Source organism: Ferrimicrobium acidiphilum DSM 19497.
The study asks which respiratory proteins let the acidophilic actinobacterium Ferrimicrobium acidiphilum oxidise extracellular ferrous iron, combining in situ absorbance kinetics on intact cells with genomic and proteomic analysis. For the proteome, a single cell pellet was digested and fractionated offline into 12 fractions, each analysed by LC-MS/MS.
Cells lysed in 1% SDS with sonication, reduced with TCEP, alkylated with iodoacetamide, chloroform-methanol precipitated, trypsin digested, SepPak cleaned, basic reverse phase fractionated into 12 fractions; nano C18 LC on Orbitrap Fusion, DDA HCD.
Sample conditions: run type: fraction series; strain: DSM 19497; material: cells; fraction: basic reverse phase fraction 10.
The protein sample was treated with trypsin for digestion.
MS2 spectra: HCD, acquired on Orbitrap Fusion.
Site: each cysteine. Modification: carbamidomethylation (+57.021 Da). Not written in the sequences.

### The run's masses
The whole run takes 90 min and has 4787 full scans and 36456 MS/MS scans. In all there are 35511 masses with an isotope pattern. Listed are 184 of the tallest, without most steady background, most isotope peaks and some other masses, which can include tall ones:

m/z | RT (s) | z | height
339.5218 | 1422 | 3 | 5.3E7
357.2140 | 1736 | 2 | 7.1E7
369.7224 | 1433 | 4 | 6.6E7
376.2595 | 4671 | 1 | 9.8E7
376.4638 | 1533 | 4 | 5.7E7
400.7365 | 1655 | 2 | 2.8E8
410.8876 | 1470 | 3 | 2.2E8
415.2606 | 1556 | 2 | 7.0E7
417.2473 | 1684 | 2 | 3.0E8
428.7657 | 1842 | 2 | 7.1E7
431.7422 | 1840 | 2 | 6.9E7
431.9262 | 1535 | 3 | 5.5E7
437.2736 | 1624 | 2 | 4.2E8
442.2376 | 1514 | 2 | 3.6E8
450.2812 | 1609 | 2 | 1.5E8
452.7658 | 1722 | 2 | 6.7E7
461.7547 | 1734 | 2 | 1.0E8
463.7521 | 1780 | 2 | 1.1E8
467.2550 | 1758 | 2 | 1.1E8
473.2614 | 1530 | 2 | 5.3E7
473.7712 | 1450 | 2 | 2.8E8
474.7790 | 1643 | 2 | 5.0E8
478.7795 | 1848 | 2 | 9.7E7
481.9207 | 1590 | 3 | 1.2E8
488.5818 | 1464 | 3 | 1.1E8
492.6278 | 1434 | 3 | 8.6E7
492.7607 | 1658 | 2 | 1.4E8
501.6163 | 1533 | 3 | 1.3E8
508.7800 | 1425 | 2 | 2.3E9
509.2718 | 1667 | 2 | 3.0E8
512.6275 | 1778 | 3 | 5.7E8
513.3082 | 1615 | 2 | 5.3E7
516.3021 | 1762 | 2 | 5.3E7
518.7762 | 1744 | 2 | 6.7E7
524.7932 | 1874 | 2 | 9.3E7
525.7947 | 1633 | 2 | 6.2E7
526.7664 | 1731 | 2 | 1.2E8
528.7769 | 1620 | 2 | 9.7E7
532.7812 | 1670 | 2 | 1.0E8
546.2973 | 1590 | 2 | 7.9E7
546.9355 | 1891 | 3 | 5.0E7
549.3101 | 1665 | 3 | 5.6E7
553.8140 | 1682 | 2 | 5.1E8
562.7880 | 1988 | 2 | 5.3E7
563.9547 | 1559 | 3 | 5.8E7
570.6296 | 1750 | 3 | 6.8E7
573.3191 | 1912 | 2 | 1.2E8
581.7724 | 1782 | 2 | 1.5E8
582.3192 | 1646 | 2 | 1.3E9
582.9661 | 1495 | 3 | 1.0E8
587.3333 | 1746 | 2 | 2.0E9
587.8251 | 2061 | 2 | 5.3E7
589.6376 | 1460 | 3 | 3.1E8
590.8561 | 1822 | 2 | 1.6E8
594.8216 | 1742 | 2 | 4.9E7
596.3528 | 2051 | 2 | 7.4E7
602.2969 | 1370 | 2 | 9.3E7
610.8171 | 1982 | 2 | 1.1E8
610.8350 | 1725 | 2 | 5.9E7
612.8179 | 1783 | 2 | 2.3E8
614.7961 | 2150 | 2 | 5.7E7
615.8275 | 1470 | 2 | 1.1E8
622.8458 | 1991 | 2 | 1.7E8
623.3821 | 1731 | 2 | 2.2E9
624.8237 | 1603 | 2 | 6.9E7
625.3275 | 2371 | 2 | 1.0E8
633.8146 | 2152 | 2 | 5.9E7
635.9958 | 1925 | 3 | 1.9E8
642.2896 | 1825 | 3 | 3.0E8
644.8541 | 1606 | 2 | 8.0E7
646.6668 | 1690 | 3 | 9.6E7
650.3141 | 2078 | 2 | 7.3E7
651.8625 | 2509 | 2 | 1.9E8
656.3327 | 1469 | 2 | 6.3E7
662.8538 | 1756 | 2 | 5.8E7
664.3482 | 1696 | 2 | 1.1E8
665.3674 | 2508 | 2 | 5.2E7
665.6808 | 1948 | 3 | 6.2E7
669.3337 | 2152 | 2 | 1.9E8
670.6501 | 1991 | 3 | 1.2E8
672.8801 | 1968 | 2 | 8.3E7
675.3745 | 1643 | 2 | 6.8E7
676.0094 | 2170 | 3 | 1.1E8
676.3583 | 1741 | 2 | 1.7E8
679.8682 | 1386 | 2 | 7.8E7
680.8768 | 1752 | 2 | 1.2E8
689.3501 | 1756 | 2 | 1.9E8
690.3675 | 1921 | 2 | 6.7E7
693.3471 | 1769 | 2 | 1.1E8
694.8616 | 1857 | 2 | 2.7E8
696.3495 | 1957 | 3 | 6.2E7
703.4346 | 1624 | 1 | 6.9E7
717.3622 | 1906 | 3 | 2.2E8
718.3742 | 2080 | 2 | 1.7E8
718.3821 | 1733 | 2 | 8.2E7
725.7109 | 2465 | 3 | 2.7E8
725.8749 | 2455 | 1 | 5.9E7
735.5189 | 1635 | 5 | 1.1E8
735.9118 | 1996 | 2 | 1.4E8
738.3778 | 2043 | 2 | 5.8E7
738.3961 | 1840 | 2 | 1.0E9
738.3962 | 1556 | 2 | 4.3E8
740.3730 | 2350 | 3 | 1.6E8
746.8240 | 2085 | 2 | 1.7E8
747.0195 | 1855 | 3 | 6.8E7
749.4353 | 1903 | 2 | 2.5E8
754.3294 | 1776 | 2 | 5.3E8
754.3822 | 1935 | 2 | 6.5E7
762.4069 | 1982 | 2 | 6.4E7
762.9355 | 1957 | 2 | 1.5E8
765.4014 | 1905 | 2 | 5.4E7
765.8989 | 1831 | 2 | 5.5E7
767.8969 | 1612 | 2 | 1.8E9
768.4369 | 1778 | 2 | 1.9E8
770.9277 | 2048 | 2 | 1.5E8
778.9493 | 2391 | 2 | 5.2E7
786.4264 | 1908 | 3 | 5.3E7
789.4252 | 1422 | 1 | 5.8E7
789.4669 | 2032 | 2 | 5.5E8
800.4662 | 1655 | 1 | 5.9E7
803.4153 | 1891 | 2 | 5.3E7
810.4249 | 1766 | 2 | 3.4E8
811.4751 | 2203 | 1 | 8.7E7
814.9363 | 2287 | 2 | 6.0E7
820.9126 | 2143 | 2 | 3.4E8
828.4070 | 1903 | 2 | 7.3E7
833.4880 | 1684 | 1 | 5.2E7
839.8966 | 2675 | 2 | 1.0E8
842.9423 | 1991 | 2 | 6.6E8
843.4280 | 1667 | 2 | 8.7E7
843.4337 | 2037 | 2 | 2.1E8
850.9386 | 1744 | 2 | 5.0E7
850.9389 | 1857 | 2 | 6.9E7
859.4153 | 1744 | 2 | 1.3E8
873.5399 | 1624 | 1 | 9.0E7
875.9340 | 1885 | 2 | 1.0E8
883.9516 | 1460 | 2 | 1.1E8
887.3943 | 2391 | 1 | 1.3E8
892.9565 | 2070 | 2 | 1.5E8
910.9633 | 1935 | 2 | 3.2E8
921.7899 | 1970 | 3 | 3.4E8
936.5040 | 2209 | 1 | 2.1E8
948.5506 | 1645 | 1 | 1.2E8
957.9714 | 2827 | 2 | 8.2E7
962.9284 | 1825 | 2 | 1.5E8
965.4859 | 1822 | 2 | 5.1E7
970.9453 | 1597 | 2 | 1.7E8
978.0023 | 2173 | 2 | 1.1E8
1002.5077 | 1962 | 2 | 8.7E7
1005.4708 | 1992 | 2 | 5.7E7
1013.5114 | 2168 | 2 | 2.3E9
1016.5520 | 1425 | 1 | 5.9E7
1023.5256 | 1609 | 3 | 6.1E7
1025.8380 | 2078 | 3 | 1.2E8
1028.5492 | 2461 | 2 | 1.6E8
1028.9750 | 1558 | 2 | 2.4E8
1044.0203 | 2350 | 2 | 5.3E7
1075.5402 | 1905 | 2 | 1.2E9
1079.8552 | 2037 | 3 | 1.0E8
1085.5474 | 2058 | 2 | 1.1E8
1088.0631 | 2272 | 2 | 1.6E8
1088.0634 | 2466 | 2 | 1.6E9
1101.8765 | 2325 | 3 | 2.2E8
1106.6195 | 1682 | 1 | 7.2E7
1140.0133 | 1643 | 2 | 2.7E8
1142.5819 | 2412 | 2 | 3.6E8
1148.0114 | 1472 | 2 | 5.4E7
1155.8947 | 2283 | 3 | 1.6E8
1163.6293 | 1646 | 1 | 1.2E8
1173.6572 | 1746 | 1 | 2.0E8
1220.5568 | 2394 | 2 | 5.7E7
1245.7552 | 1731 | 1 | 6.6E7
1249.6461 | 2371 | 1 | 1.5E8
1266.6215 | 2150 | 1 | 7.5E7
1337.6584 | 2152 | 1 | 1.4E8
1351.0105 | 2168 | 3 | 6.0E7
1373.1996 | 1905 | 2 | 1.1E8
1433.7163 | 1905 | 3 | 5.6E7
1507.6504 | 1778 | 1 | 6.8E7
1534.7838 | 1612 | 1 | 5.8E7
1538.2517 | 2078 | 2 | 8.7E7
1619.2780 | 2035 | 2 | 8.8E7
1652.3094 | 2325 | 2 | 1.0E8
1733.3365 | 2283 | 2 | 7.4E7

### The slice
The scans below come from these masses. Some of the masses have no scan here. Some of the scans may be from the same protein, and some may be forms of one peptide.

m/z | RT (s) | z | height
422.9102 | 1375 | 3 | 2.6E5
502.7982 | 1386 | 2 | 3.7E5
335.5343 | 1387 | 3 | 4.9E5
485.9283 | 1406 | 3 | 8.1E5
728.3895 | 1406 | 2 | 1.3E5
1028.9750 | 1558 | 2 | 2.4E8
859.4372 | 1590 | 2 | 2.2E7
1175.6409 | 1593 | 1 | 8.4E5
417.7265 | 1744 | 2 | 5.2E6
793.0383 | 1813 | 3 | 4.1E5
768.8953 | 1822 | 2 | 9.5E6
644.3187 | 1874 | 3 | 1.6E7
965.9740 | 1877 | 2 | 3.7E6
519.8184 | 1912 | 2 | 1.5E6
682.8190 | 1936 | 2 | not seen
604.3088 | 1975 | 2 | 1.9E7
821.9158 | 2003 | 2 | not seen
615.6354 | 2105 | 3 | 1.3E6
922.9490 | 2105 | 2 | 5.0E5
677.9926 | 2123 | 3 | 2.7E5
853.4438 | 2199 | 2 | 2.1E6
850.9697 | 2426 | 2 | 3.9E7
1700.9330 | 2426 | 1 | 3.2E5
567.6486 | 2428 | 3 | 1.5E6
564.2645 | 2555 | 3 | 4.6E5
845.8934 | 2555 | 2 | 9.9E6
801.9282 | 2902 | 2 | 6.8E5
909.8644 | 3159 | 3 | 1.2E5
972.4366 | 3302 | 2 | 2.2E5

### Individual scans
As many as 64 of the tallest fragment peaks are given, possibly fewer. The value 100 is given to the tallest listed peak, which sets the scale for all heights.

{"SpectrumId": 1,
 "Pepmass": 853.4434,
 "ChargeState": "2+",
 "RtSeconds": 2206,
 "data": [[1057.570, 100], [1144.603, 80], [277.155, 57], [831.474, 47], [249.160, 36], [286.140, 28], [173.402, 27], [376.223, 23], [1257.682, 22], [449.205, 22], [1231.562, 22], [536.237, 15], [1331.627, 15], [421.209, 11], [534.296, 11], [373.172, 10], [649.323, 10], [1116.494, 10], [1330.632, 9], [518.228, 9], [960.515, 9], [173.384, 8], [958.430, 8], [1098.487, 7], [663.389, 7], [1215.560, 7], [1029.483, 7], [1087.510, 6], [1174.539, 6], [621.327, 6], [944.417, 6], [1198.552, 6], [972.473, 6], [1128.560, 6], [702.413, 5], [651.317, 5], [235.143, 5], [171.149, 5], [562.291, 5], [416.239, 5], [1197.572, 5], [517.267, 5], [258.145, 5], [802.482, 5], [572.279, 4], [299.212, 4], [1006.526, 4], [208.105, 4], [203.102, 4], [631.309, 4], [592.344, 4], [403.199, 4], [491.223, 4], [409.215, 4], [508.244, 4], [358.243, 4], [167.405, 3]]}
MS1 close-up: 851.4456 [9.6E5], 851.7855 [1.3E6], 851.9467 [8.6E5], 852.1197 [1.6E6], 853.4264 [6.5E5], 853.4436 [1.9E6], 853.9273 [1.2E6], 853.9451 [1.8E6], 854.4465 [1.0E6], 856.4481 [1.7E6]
Annotation:
592.344: y5
663.389: y6 +A
831.474: y8 +PA
416.239: y8^2+
960.515: y9 +E
1057.570: y10 +P
1144.603: y11 +S
1257.682: y12 +L
286.140: b3 +GDI
449.205: b4 +Y
562.291: b5 +L
649.323: b6 +S
972.473: b9 +PEP
631.309: b6-H2O
258.145: a3
421.209: a4
534.296: a5
621.327: a6
249.160: internal-IY-CO
277.155: internal-IY
Possible identities: {"GDIYLSPEPAANAFLK": "99%"}
From: HhH-GPD superfamily base excision DNA repair protein (FEAC_01130, A0A0D8FY85)

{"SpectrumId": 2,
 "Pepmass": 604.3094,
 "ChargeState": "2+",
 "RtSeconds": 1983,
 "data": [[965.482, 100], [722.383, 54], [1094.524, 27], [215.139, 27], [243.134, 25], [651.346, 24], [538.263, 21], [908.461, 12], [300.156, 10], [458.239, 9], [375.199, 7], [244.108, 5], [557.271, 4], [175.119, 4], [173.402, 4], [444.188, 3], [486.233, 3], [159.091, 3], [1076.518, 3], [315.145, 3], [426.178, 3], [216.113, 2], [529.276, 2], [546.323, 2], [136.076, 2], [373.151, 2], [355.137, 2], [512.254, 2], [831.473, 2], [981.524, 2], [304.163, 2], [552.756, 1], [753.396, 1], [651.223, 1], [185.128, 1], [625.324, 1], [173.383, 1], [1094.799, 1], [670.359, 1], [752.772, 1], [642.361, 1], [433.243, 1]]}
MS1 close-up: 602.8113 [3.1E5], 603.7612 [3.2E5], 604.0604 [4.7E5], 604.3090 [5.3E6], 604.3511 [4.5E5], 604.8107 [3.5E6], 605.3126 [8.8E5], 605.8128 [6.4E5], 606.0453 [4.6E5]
Annotation:
175.119: y1 +R
304.163: y2 +E
375.199: y3 +A
538.263: y4 +Y
651.346: y5 +L
722.383: y6 +A
908.461: y7 +W
965.482: y8 +G
1094.524: y9 +E
243.134: b2 +IE
300.156: b3 +G
486.233: b4 +W
557.271: b5 +A
670.359: b6 +L
1076.518: y9-H2O
215.139: a2
458.239: a4
529.276: a5
642.361: a6
185.128: internal-AL
216.113: internal-GW-CO
244.108: internal-GW
315.145: internal-GWA
355.137: internal-EGW-H2O
373.151: internal-EGW
444.188: internal-EGWA
136.076: immonium Y
159.091: immonium W
Possible identities: {"IEGWALYAER": "99%"}
From: DUF885 domain-containing protein (FEAC_05090, A0A0D8FX93)

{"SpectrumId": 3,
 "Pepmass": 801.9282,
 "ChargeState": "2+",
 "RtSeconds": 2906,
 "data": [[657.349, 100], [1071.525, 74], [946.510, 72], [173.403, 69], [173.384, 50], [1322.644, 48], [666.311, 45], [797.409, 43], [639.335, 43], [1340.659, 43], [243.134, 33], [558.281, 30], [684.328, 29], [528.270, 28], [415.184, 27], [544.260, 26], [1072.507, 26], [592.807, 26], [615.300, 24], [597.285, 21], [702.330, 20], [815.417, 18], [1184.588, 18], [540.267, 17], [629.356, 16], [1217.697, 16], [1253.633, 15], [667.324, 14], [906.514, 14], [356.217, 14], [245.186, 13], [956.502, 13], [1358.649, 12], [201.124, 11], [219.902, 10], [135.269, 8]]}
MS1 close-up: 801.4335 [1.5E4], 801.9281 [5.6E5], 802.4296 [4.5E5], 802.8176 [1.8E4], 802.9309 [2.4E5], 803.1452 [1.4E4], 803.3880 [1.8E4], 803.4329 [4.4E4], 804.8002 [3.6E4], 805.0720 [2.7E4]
Annotation: none made
Possible identities: none found

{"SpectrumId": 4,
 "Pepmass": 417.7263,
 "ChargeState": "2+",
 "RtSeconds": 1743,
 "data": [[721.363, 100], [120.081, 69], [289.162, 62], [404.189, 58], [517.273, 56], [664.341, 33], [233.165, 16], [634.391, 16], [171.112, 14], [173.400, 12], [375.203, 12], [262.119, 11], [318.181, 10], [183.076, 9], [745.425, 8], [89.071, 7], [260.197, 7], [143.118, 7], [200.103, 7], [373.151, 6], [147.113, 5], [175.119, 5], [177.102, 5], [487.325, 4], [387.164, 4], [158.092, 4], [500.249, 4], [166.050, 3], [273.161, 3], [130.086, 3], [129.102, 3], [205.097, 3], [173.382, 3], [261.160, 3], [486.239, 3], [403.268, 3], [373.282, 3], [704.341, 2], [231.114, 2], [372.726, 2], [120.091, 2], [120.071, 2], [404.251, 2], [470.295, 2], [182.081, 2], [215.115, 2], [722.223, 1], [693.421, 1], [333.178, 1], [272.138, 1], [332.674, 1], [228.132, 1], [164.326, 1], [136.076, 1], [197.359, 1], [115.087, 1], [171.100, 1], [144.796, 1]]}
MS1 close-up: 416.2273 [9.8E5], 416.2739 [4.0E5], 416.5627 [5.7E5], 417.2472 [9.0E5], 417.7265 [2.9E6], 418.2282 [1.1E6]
Annotation:
175.119: y1 +R
289.162: y3 +GG
404.189: y4 +D
517.273: y5 +L
664.341: y6 +F
332.674: y6^2+
721.363: y7 +G
171.112: b2 +LG
318.181: b3 +F
158.092: y1-NH3
215.115: y2-NH3
272.138: y3-NH3
387.164: y4-NH3
500.249: y5-NH3
704.341: y7-NH3
143.118: a2
177.102: internal-GF-CO
205.097: internal-GF
233.165: internal-FL-CO
261.160: internal-FL
120.081: immonium F
Possible identities: {"LGFLDGGR": "99%"}
From: Tryptophan synthase beta chain (trpB, A0A0D8FSK7)

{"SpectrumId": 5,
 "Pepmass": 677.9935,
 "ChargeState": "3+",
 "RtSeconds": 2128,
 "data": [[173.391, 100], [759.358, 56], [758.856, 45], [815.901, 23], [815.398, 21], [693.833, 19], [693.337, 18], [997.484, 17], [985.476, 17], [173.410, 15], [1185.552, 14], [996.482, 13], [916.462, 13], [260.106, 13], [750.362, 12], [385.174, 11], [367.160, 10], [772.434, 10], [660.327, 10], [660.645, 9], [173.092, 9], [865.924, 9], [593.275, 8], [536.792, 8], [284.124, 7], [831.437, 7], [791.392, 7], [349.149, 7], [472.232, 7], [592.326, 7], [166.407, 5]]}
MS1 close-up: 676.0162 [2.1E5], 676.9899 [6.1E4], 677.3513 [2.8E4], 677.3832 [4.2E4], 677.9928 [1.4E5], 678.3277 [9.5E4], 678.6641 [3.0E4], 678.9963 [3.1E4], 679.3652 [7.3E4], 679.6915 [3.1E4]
Annotation:
791.392: y6
985.476: y8 +GH
1185.552: y10 +AE
593.275: y10^2+
693.337: y12^2+ +TV
758.856: y13^2+ +M
815.398: y14^2+ +I
865.924: y15^2+ +T
284.124: b3-H2O
385.174: b4-H2O
173.092: a2
693.833: y12^2+ isotope
759.358: y13^2+ isotope
815.901: y14^2+ isotope
Possible identities: {"EATTIMTVAEGHAEWVMR": "90%"}
From: Hydrolase (FEAC_13020, A0A0D8FV39)

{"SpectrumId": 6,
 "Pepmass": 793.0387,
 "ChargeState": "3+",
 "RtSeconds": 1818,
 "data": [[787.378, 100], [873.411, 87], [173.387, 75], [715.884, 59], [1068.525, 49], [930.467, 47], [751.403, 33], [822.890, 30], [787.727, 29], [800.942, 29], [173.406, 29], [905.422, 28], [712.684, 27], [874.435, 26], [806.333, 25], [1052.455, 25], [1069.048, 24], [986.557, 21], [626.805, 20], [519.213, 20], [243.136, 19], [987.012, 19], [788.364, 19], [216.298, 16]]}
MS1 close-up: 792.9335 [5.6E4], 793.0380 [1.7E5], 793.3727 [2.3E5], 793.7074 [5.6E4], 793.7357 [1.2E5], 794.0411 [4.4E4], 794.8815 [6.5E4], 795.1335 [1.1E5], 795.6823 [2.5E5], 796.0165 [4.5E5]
Annotation:
806.333: y7
1052.455: y9 +FV
787.378: y14^2+
822.890: y15^2+ +A
873.411: y16^2+ +T
243.136: b2 +LE
519.213: b4 +EM(ox)
Possible identities: {"LEEM(ox)ITAPSSHLFVAQDSDDR": "90%"}
From: Mycothiol acetyltransferase (mshD2, A0A0D8FXB1)

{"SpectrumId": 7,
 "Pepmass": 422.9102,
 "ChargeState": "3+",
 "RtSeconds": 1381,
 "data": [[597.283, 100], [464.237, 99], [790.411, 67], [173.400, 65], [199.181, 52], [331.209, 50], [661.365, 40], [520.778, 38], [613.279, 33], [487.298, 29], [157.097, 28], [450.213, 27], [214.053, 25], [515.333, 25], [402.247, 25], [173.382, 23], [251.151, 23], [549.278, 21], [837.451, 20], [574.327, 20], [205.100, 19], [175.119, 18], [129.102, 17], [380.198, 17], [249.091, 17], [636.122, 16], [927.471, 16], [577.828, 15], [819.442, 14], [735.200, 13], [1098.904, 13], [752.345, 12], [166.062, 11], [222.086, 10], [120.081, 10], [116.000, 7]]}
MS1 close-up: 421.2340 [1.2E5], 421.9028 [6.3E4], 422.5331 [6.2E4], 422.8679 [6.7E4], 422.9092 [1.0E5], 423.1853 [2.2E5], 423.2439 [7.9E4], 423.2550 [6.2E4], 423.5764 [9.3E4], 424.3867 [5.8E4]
Annotation:
175.119: y1 +R
331.209: y3 +GV
487.298: y5 +GV
574.327: y6 +S
661.365: y7 +S
790.411: y8 +Q(deam)
927.471: y9 +H
464.237: y9^2+
520.778: y10^2+ +I
837.451: b8
819.442: b8-H2O
199.181: a2
129.102: internal-GV-CO
157.097: internal-GV
251.151: internal-IH
Possible identities: {"LLIHQ(deam)SSGVGVR": "99%"}
From: Hydrolase (FEAC_13020, A0A0D8FV39)

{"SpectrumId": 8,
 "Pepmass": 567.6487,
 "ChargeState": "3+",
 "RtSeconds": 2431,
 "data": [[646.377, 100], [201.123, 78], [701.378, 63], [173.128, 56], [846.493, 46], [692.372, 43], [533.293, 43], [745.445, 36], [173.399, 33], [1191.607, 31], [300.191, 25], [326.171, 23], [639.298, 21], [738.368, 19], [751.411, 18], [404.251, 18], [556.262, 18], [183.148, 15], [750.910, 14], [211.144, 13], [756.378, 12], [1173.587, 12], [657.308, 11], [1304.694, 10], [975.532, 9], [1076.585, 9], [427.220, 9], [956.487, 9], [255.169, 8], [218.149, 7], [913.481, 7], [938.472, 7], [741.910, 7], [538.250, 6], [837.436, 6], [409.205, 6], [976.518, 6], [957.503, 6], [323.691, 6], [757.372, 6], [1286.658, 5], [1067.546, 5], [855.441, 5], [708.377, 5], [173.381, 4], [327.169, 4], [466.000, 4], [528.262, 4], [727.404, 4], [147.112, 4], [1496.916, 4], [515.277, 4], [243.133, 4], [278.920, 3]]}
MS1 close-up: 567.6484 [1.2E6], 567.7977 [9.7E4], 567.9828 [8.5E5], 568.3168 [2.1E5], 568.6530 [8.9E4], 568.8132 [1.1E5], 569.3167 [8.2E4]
Annotation:
147.112: y1 +K
218.149: y2 +A
404.251: y4 +SV
533.293: y5 +E
646.377: y6 +L
323.691: y6^2+
745.445: y7 +V
846.493: y8 +T
975.532: y9 +E
1076.585: y10 +T
1191.607: y11 +D
1304.694: y12 +L
701.378: y13^2+ +P
750.910: y14^2+ +V
201.123: b2 +SL
300.191: b3 +V
855.441: b8
956.487: b9 +T
515.277: y5-H2O
1173.587: y11-H2O
692.372: y13-H2O^2+
741.910: y14-H2O^2+
837.436: b8-H2O
938.472: b9-H2O
173.128: a2
183.148: internal-PL-CO
211.144: internal-PL
243.133: internal-LE
326.171: internal-PLD
427.220: internal-PLDT
556.262: internal-PLDTE
657.308: internal-PLDTET
751.411: y14^2+ isotope
Possible identities: {"SLVPLDTETVLESVAK": "99%"}
From: Acetoin:2,6-dichlorophenolindophenol oxidoreductase subunit beta (acoB, A0A0D8FYN8)

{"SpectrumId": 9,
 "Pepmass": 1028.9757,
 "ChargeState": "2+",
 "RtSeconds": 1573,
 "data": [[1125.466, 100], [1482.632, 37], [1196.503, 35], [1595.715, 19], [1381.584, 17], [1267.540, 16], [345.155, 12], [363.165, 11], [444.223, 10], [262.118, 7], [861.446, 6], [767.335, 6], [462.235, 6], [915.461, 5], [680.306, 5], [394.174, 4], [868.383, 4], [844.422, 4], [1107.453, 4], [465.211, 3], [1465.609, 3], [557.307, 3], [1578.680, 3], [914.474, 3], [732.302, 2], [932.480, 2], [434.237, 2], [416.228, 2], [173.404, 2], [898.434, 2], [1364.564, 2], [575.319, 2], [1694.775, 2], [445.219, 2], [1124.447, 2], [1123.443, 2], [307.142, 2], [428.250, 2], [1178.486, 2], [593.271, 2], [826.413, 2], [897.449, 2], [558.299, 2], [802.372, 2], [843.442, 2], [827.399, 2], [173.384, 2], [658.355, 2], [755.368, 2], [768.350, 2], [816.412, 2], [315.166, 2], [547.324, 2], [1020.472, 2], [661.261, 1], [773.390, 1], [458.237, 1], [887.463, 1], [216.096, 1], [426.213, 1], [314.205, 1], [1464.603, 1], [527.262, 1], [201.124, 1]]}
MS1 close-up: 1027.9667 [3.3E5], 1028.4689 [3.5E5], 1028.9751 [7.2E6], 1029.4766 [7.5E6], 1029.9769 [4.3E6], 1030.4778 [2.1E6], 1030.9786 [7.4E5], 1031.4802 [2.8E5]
Annotation: none made
Possible identities: unassigned

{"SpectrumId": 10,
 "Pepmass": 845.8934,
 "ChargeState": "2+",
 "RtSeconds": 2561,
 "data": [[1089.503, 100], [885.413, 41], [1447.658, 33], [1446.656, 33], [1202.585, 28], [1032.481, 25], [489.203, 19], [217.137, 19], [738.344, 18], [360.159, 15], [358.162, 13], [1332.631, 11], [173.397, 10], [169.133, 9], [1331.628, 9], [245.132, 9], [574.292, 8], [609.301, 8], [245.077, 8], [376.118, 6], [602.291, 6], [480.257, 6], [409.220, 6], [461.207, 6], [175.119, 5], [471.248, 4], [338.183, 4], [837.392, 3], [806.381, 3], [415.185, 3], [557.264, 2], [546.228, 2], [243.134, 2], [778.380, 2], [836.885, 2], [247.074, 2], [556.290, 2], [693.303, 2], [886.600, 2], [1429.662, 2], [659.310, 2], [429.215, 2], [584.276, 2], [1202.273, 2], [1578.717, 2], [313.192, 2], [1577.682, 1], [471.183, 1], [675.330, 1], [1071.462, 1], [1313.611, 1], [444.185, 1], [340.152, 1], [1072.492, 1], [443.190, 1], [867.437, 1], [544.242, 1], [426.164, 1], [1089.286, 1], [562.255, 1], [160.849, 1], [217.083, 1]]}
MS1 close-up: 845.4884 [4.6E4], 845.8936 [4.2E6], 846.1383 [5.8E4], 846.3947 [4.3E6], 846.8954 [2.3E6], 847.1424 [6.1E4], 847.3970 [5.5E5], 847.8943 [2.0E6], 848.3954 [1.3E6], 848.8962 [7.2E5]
Annotation:
175.119: y1 +R
338.183: y2 +Y
409.220: y3 +A
480.257: y4 +A
609.301: y5 +E
738.344: y6 +E
885.413: y7 +F
1032.481: y8 +F
1089.503: y9 +G
1202.585: y10 +L
1331.628: y11 +E
1446.656: y12 +D
245.132: b2 +LM
360.159: b3 +D
489.203: b4 +E
602.291: b5 +L
659.310: b6 +G
806.381: b7 +F
1313.611: y11-H2O
584.276: b5-H2O
217.137: a2
461.207: a4
574.292: a5
778.380: a7
836.885: p-H2O^2+
217.083: internal-DE-CO
243.134: internal-EL
245.077: internal-DE
247.074: internal-MD
340.152: internal-DEL-H2O
358.162: internal-DEL
376.118: internal-MDE
415.185: internal-DELG
837.392: p-H2O^2+ isotope
1332.631: y11 isotope
1447.658: y12 isotope
Possible identities: {"LMDELGFFEEAAYR": "99%"}
From: DUF885 domain-containing protein (FEAC_05090, A0A0D8FX93)

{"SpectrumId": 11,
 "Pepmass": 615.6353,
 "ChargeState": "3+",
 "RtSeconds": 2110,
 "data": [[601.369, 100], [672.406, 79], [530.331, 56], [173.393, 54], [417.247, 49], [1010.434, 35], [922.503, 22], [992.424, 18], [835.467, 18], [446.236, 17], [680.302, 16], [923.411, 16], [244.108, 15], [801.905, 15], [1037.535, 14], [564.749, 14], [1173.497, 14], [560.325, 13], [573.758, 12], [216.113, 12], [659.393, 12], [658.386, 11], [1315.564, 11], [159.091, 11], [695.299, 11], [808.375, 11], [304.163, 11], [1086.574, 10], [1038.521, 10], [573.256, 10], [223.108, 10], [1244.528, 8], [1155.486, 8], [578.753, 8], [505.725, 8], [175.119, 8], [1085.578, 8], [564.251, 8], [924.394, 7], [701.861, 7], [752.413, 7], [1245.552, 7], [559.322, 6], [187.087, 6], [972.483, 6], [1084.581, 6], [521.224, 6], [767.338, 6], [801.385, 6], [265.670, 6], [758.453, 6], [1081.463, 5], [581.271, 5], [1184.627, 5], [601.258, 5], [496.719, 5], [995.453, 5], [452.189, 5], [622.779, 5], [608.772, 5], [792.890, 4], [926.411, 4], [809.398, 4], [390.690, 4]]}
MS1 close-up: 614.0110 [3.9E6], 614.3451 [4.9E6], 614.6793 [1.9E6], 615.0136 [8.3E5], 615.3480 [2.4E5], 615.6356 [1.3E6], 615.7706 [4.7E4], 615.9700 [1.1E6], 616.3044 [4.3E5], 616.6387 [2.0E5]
Annotation:
175.119: y1 +R
304.163: y2 +E
417.247: y3 +I
530.331: y4 +L
265.670: y4^2+
601.369: y5 +A
672.406: y6 +A
835.467: y7 +Y
922.503: y8 +S
1037.535: y9 +D
801.385: y14^2+
244.108: b2 +GW
695.299: b6
808.375: b7 +I
923.411: b8 +D
1010.434: b9 +S
505.725: b9^2+
1173.497: b10 +Y
1244.528: b11 +A
622.779: b11^2+
1315.564: b12 +A
792.890: y14-NH3^2+
992.424: b9-H2O
496.719: b9-H2O^2+
1155.486: b10-H2O
216.113: a2
452.189: internal-AEHN
159.091: immonium W
Possible identities: {"GWAEHNIDSYAALIER": "99%"}
From: Hydrolase (FEAC_13020, A0A0D8FV39)

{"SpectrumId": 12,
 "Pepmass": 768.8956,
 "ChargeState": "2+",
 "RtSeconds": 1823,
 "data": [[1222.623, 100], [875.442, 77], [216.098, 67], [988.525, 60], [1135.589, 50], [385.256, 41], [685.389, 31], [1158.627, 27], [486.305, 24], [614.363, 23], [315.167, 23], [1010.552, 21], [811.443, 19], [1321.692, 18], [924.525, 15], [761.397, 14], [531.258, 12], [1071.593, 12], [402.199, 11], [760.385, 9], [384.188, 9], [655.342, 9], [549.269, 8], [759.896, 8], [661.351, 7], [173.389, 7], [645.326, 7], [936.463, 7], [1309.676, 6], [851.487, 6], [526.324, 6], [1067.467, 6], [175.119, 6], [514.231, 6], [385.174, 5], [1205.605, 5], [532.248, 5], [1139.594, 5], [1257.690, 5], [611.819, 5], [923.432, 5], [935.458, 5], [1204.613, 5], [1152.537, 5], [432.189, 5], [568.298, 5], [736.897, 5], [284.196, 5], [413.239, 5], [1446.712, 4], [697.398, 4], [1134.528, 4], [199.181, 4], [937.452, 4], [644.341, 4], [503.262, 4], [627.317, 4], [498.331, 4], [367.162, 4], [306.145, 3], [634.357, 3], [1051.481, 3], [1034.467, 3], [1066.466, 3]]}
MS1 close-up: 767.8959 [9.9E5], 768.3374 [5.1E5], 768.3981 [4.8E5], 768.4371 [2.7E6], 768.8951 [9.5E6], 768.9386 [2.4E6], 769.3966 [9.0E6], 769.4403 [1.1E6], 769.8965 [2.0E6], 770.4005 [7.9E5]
Annotation:
175.119: y1 +R
385.256: y3 +PL
486.305: y4 +T
614.363: y6 +GA
761.397: y7 +M(ox)
875.442: y8 +N
988.525: y9 +I
1135.589: y10 +F
568.298: y10^2+
1222.623: y11 +S
611.819: y11^2+
1321.692: y12 +V
661.351: y12^2+
216.098: b2 +TN
315.167: b3 +V
402.199: b4 +S
549.269: b5 +F
923.432: b8 +INM(ox)
1051.481: b10 +GA
1152.537: b11 +T
697.398: y7-CH4SO
811.443: y8-CH4SO
924.525: y9-CH4SO
1071.593: y10-CH4SO
1158.627: y11-CH4SO
1204.613: y11-H2O
1205.605: y11-NH3
1257.690: y12-CH4SO
384.188: b4-H2O
385.174: b4-NH3
531.258: b5-H2O
644.341: b6-H2O
645.326: b6-NH3
1034.467: b10-NH3
1134.528: b11-H2O
736.897: p-CH4SO^2+
759.896: p-H2O^2+
760.385: p-NH3^2+
432.189: internal-INM(ox)G
Possible identities: {"TNVSFINM(ox)GATPLR": "99%"}
From: Carbon monoxide dehydrogenase medium chain (cutM1, A0A0D8FX23)
Further peaks fit a co-eluting peptide: LLGLEPIDPPKSEK, charge 2, m/z 768.44; its peaks: b3 284.196, b5 526.324, y6 685.389, b8 851.487, y9 1010.552, y10 1139.594

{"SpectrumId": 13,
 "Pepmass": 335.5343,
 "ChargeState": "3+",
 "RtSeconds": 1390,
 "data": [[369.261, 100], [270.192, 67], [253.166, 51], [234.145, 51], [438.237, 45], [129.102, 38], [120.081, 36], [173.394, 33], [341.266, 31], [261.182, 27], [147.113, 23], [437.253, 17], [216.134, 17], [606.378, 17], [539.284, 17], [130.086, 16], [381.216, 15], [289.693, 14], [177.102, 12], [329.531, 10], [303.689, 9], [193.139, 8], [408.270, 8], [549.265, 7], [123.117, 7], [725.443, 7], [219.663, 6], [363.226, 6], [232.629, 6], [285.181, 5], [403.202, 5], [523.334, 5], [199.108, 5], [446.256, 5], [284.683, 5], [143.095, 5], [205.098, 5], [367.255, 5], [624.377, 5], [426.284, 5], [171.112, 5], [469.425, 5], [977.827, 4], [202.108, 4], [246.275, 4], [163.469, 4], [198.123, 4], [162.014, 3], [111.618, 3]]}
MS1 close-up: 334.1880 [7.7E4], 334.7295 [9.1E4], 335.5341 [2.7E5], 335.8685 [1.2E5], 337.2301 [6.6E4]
Annotation:
147.113: y1 +K
234.145: y2 +S
381.216: y3 +F
438.237: y4 +G
539.284: y5 +T
446.256: y8^2+ +RVP
270.192: b2 +IR
369.261: b3 +V
624.377: b6 +PTG
129.102: y1-H2O
130.086: y1-NH3
216.134: y2-H2O
437.253: y8-H2O^2+
253.166: b2-NH3
606.378: b6-H2O
303.689: b6-H2O^2+
341.266: a3
329.531: p-H2O^3+
171.112: internal-PT-CO
177.102: internal-GF-CO
199.108: internal-PT
205.098: internal-GF
120.081: immonium F
Possible identities: {"IRVPTGFSK": "99%"}
From: Carbon monoxide dehydrogenase medium chain (cutM1, A0A0D8FX23)

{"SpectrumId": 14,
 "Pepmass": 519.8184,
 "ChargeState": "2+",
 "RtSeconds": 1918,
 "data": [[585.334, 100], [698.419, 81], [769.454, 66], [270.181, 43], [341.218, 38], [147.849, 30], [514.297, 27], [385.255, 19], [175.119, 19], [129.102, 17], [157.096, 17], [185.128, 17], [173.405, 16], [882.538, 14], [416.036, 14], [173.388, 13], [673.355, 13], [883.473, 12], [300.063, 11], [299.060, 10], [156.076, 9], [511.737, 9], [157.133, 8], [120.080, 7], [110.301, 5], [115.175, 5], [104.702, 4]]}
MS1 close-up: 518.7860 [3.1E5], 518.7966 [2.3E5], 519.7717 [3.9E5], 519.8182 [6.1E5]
Annotation:
175.119: y1 +R
385.255: y3 +PL
514.297: y4 +E
585.334: y5 +A
698.419: y6 +I
769.454: y7 +A
882.538: y8 +L
157.096: b2 +GV
270.181: b3 +L
341.218: b4 +A
129.102: a2
157.133: internal-LA-CO
185.128: internal-LA
Possible identities: {"GVLAIAEPLR": "99%"}
From: 23S rRNA (Guanosine-2'-O-)-methyltransferase RlmB (rlmB, A0A0D8FVL4)

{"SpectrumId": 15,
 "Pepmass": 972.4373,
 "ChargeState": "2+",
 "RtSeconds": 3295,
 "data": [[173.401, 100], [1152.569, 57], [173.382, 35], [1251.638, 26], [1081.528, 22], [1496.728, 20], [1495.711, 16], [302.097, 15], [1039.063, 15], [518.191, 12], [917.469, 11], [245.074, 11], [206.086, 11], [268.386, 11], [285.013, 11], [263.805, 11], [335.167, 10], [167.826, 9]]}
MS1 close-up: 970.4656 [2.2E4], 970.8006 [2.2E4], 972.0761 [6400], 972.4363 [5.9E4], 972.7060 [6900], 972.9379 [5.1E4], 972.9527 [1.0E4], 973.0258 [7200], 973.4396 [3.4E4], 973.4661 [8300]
Annotation: none made
Possible identities: unassigned

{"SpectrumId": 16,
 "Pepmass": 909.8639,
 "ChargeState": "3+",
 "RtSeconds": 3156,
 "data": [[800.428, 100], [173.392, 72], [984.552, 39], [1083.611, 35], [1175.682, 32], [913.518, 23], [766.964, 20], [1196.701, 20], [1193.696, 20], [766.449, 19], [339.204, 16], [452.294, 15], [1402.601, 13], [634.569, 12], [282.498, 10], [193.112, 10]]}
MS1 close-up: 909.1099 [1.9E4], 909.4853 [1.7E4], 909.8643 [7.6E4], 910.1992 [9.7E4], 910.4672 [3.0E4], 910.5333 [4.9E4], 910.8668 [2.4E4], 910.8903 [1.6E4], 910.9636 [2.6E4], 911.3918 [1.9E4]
Annotation:
800.428: y8
913.518: y9 +L
984.552: y10 +A
1083.611: y11 +V
1196.701: y12 +L
1193.696: b14
1175.682: b14-H2O
339.204: internal-LPQ
Possible identities: {"TPAAVAGVGLAATLPQLLVALPAGLATDR": "60%"}
From: Enterobactin exporter EntS (FEAC_14880, A0A0D8FUB9), if the peptide is right

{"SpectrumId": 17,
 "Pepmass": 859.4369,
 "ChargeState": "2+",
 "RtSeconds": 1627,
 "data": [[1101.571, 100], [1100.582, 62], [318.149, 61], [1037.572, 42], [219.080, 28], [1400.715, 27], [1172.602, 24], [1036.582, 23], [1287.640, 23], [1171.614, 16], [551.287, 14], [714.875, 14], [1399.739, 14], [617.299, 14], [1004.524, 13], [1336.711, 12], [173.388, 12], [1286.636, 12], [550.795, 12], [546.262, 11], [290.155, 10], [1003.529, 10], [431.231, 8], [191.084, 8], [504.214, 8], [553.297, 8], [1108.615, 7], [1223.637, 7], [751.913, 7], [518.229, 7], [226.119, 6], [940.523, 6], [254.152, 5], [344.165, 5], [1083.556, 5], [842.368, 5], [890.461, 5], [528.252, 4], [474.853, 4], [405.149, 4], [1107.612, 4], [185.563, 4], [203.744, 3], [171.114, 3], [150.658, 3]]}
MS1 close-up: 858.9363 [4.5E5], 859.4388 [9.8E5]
Annotation:
1101.571: y9
551.287: y9^2+
1172.602: y10 +A
219.080: b2 +MS
546.262: b5 +EVV
617.299: b6 +A
1083.556: y9-H2O
528.252: b5-H2O
191.084: a2
Possible identities: {"MSEVVAVEVEDLEIR": "40%", "MSVEVAVEVEDLEIR": "15%"}
These differ by one swap of neighbours.
From: Sulfate/thiosulfate import ATP-binding protein CysA (cysA1, A0A0D8FWU0), if the peptide is right
Further peaks fit a co-eluting peptide: M(ox)AVLDAPPGM(ox)SVQQIK, charge 2, m/z 858.94; its peaks: b3 318.149, b4 431.231, y11 1171.614, y12 1286.636

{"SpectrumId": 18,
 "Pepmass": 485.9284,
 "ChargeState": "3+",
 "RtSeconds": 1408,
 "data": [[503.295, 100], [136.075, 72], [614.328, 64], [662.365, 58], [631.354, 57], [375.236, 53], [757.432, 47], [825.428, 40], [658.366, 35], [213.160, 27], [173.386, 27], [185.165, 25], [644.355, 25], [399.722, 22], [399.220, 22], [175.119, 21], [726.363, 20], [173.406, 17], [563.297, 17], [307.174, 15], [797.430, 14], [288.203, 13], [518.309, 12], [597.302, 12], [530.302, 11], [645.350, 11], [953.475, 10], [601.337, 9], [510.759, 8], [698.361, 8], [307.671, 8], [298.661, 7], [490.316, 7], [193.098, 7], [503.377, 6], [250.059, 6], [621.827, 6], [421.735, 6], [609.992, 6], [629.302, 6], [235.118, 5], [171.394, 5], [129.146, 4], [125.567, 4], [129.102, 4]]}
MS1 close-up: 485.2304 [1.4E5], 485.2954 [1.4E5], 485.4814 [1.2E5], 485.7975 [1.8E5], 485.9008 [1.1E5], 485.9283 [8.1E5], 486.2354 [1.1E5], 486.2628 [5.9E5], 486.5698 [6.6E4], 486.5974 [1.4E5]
Annotation:
175.119: y1 +R
288.203: y2 +L
375.236: y3 +S
503.295: y4 +Q
631.354: y5 +Q
518.309: b5
662.365: b7 +SG
825.428: b8 +Y
953.475: b9 +Q
614.328: y5-NH3
307.174: y5-H2O^2+
307.671: y5-NH3^2+
644.355: b7-H2O
490.316: a5
797.430: a8
235.118: internal-PH
563.297: internal-PHALSG
136.075: immonium Y
Possible identities: {"VPHALSGYQQSLR": "99%"}
From: DUF885 domain-containing protein (FEAC_05090, A0A0D8FX93)

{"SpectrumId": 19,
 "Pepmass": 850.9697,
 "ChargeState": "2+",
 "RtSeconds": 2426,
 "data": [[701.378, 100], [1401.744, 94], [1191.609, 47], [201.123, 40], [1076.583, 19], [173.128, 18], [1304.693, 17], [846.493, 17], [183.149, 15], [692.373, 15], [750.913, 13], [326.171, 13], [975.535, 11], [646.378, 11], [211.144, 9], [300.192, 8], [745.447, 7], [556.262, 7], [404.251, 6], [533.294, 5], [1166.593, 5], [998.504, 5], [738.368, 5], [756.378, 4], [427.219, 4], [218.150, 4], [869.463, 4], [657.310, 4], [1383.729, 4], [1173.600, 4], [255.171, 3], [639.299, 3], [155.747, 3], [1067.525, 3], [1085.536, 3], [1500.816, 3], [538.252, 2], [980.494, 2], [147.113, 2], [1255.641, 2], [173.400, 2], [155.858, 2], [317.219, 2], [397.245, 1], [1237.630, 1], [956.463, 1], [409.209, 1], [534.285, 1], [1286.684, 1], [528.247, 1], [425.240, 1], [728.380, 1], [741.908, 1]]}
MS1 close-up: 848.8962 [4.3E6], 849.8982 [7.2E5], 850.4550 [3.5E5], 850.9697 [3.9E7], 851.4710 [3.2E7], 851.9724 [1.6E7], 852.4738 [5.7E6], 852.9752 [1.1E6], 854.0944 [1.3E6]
The same neutral mass as scan 8, in a different charge state and at about the same time. Shared peaks include that scan's y7, y8, y9, y10, y11, y12, y13^2+ and y14^2+.
Annotation:
147.113: y1 +K
218.150: y2 +A
317.219: y3 +V
404.251: y4 +S
533.294: y5 +E
646.378: y6 +L
745.447: y7 +V
846.493: y8 +T
975.535: y9 +E
1076.583: y10 +T
1191.609: y11 +D
1304.693: y12 +L
1401.744: y13 +P
701.378: y13^2+
1500.816: y14 +V
750.913: y14^2+
201.123: b2 +SL
300.192: b3 +V
397.245: b4 +P
1173.600: y11-H2O
1286.684: y12-H2O
1383.729: y13-H2O
692.373: y13-H2O^2+
741.908: y14-H2O^2+
173.128: a2
183.149: internal-PL-CO
211.144: internal-PL
326.171: internal-PLD
425.240: internal-VPLD
427.219: internal-PLDT
556.262: internal-PLDTE
657.310: internal-PLDTET
Possible identities: {"SLVPLDTETVLESVAK": "99%"}
From: Acetoin:2,6-dichlorophenolindophenol oxidoreductase subunit beta (acoB, A0A0D8FYN8)

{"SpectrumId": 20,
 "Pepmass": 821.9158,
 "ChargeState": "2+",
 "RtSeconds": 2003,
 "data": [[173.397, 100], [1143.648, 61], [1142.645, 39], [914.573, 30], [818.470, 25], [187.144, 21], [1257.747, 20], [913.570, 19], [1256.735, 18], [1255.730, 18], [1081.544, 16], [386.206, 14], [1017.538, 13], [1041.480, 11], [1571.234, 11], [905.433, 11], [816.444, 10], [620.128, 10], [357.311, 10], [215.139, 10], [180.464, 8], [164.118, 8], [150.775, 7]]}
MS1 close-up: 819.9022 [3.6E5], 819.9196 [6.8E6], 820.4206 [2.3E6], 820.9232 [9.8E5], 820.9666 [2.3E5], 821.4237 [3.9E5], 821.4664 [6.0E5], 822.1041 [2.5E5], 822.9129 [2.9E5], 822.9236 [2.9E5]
Annotation: none made
Possible identities: no peptide assigned

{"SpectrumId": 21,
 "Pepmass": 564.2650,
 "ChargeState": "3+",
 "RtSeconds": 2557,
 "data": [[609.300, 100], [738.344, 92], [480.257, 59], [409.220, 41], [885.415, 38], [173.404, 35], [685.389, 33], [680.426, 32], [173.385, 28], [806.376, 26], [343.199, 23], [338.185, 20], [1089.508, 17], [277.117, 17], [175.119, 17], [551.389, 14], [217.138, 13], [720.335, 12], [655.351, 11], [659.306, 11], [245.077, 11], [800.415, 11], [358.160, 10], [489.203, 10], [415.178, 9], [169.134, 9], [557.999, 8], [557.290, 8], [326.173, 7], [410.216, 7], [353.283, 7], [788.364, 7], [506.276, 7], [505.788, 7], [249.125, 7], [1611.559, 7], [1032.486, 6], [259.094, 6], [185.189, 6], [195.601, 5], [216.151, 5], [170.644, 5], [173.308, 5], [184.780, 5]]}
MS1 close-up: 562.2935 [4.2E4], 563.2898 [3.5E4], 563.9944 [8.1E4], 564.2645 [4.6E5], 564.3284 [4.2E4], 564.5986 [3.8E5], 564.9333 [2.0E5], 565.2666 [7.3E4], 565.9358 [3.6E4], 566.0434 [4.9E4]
The same neutral mass as scan 10, at another charge and at about the same time. Recurring here: that scan's y2, y3, y4, y5, y6, y7, y8 and y9.
Annotation:
175.119: y1 +R
338.185: y2 +Y
409.220: y3 +A
480.257: y4 +A
609.300: y5 +E
738.344: y6 +E
885.415: y7 +F
1032.486: y8 +F
1089.508: y9 +G
489.203: b4
659.306: b6 +LG
806.376: b7 +F
720.335: y6-H2O
788.364: b7-H2O
217.138: a2
245.077: internal-DE
249.125: internal-FE-CO
259.094: internal-EE
277.117: internal-FE
358.160: internal-DEL
Possible identities: {"LMDELGFFEEAAYR": "99%"}
From: DUF885 domain-containing protein (FEAC_05090, A0A0D8FX93)

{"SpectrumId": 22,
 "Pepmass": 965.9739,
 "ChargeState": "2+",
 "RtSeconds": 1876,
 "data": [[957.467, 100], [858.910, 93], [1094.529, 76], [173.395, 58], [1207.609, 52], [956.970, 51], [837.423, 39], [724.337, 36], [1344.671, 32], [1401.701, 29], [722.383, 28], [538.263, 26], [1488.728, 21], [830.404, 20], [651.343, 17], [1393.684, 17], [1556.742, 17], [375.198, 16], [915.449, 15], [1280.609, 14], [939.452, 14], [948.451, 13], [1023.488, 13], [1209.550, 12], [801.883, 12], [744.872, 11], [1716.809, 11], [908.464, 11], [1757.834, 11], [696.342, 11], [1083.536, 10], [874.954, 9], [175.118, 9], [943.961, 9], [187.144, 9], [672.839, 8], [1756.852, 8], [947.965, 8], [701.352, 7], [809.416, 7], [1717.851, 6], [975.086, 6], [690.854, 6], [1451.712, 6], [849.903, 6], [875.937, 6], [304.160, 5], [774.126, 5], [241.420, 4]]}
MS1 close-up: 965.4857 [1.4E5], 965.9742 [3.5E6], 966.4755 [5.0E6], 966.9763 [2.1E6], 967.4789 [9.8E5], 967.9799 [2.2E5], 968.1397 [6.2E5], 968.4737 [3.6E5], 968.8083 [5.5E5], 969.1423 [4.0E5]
Relative to scan 2, the neutral mass is about 723.33 Da heavier. The peaks in common include scan 2's y1, y2, y3, y4, y5, y6, y7 and y9. Shifted by that mass: scan 2's b3 to 1023.488 (b11 here), b4 to 1209.550 (b12 here), b5 to 1280.609 (b13 here), b6 to 1393.684 (b14 here).
Annotation:
175.118: y1 +R
304.160: y2 +E
375.198: y3 +A
538.263: y4 +Y
651.343: y5 +L
722.383: y6 +A
908.464: y7 +W
1094.529: y9 +EG
1207.609: y10 +I
1344.671: y11 +H
672.839: y11^2+
1401.701: y12 +G
701.352: y12^2+
1488.728: y13 +S
744.872: y13^2+
801.883: y14^2+ +N
830.404: y15^2+ +G
1716.809: y16 +G
858.910: y16^2+
915.449: y17^2+ +L
724.337: b8
837.423: b9 +I
1023.488: b11 +EG
1209.550: b12 +W
1280.609: b13 +A
1393.684: b14 +L
1556.742: b15 +Y
1756.852: b17 +AE
849.903: y16-H2O^2+
948.451: b10-H2O
187.144: a2
696.342: a8
956.970: p-H2O^2+
957.467: p-NH3^2+
Possible identities: {"TLGGNSGHIEGWALYAER": "99%"}
From: DUF885 domain-containing protein (FEAC_05090, A0A0D8FX93)

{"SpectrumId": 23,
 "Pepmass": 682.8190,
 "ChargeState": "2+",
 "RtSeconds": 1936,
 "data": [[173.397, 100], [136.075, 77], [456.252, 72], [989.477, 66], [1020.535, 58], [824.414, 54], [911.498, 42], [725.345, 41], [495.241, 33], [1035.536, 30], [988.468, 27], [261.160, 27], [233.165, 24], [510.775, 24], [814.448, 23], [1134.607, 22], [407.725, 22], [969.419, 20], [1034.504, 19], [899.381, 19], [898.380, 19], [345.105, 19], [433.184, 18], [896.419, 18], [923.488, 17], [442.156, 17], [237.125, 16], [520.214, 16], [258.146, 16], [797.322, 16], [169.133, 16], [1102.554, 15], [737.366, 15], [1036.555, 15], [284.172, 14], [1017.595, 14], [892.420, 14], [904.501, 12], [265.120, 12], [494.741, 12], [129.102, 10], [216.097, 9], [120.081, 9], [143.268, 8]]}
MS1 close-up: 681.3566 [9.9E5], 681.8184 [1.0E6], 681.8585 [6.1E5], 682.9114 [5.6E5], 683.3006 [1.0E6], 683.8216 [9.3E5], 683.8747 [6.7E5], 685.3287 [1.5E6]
Annotation:
284.172: y2 +HK
725.345: y5 +YMF
824.414: y6 +V
923.488: y7 +V
1020.535: y8 +P
510.775: y8^2+
345.105: b3 +DDN
442.156: b4 +P
129.102: y1-H2O
737.366: internal-PVVYMF
120.081: immonium F
136.075: immonium Y
Possible identities: {"DDNPVVYMFHK": "99%"}
From: Acetoin:2,6-dichlorophenolindophenol oxidoreductase subunit beta (acoB, A0A0D8FYN8)

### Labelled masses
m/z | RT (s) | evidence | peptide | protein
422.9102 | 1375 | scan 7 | LLIHQ(deam)SSGVGVR | Hydrolase (A0A0D8FV39)
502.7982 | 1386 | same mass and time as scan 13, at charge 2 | IRVPTGFSK | cutM1
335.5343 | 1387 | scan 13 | IRVPTGFSK | cutM1
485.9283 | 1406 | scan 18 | VPHALSGYQQSLR | DUF885 domain-containing protein (A0A0D8FX93)
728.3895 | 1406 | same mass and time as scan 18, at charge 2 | VPHALSGYQQSLR | DUF885 domain-containing protein (A0A0D8FX93)
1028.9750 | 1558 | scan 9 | no label | -
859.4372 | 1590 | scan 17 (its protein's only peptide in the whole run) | MSEVVAVEVEDLEIR (only a guess) | cysA1, if the peptide is right (rests on one peptide)
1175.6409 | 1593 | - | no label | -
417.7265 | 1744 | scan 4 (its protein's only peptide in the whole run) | LGFLDGGR | trpB (rests on one peptide)
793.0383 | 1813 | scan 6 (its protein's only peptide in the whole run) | LEEM(ox)ITAPSSHLFVAQDSDDR | mshD2 (rests on one peptide)
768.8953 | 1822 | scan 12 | TNVSFINM(ox)GATPLR | cutM1
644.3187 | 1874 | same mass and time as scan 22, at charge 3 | TLGGNSGHIEGWALYAER | DUF885 domain-containing protein (A0A0D8FX93)
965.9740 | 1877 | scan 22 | TLGGNSGHIEGWALYAER | DUF885 domain-containing protein (A0A0D8FX93)
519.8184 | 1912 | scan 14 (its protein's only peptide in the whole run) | GVLAIAEPLR | rlmB (rests on one peptide)
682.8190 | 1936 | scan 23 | DDNPVVYMFHK | acoB
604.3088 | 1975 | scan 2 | IEGWALYAER | DUF885 domain-containing protein (A0A0D8FX93)
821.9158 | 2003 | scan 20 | no label | -
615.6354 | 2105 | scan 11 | GWAEHNIDSYAALIER | Hydrolase (A0A0D8FV39)
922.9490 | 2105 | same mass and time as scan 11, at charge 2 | GWAEHNIDSYAALIER | Hydrolase (A0A0D8FV39)
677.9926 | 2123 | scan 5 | EATTIMTVAEGHAEWVMR | Hydrolase (A0A0D8FV39)
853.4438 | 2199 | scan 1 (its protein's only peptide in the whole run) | GDIYLSPEPAANAFLK | HhH-GPD superfamily base excision DNA repair protein (A0A0D8FY85) (rests on one peptide)
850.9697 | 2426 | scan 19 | SLVPLDTETVLESVAK | acoB
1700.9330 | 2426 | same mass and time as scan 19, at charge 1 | SLVPLDTETVLESVAK | acoB
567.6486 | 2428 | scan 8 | SLVPLDTETVLESVAK | acoB
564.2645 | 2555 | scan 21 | LMDELGFFEEAAYR | DUF885 domain-containing protein (A0A0D8FX93)
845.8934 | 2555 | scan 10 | LMDELGFFEEAAYR | DUF885 domain-containing protein (A0A0D8FX93)
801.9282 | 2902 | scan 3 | no label | -
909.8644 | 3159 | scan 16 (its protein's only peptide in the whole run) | TPAAVAGVGLAATLPQLLVALPAGLATDR (uncertain) | Enterobactin exporter EntS (A0A0D8FUB9), if the peptide is right (rests on one peptide)
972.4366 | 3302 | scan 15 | no label | -

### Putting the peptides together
- Scans 2, 10, 18, 21 and 22: 4 peptides of DUF885 domain-containing protein (FEAC_05090, A0A0D8FX93). These scans cover residues 129-141 and 399-430 of its 557 residues.
- Scans 5, 7 and 11: 3 peptides of Hydrolase (FEAC_13020, A0A0D8FV39). These scans cover residues 16-27, 62-77 and 221-238 of its 350 residues.
- Scans 8, 19 and 23: 2 peptides of Acetoin:2,6-dichlorophenolindophenol oxidoreductase subunit beta (acoB, A0A0D8FYN8). These scans cover residues 176-186 and 258-273 of its 345 residues.
- Scans 12 and 13: 2 peptides of Carbon monoxide dehydrogenase medium chain (cutM1, A0A0D8FX23). These scans cover residues 169-177 and 203-216 of its 270 residues.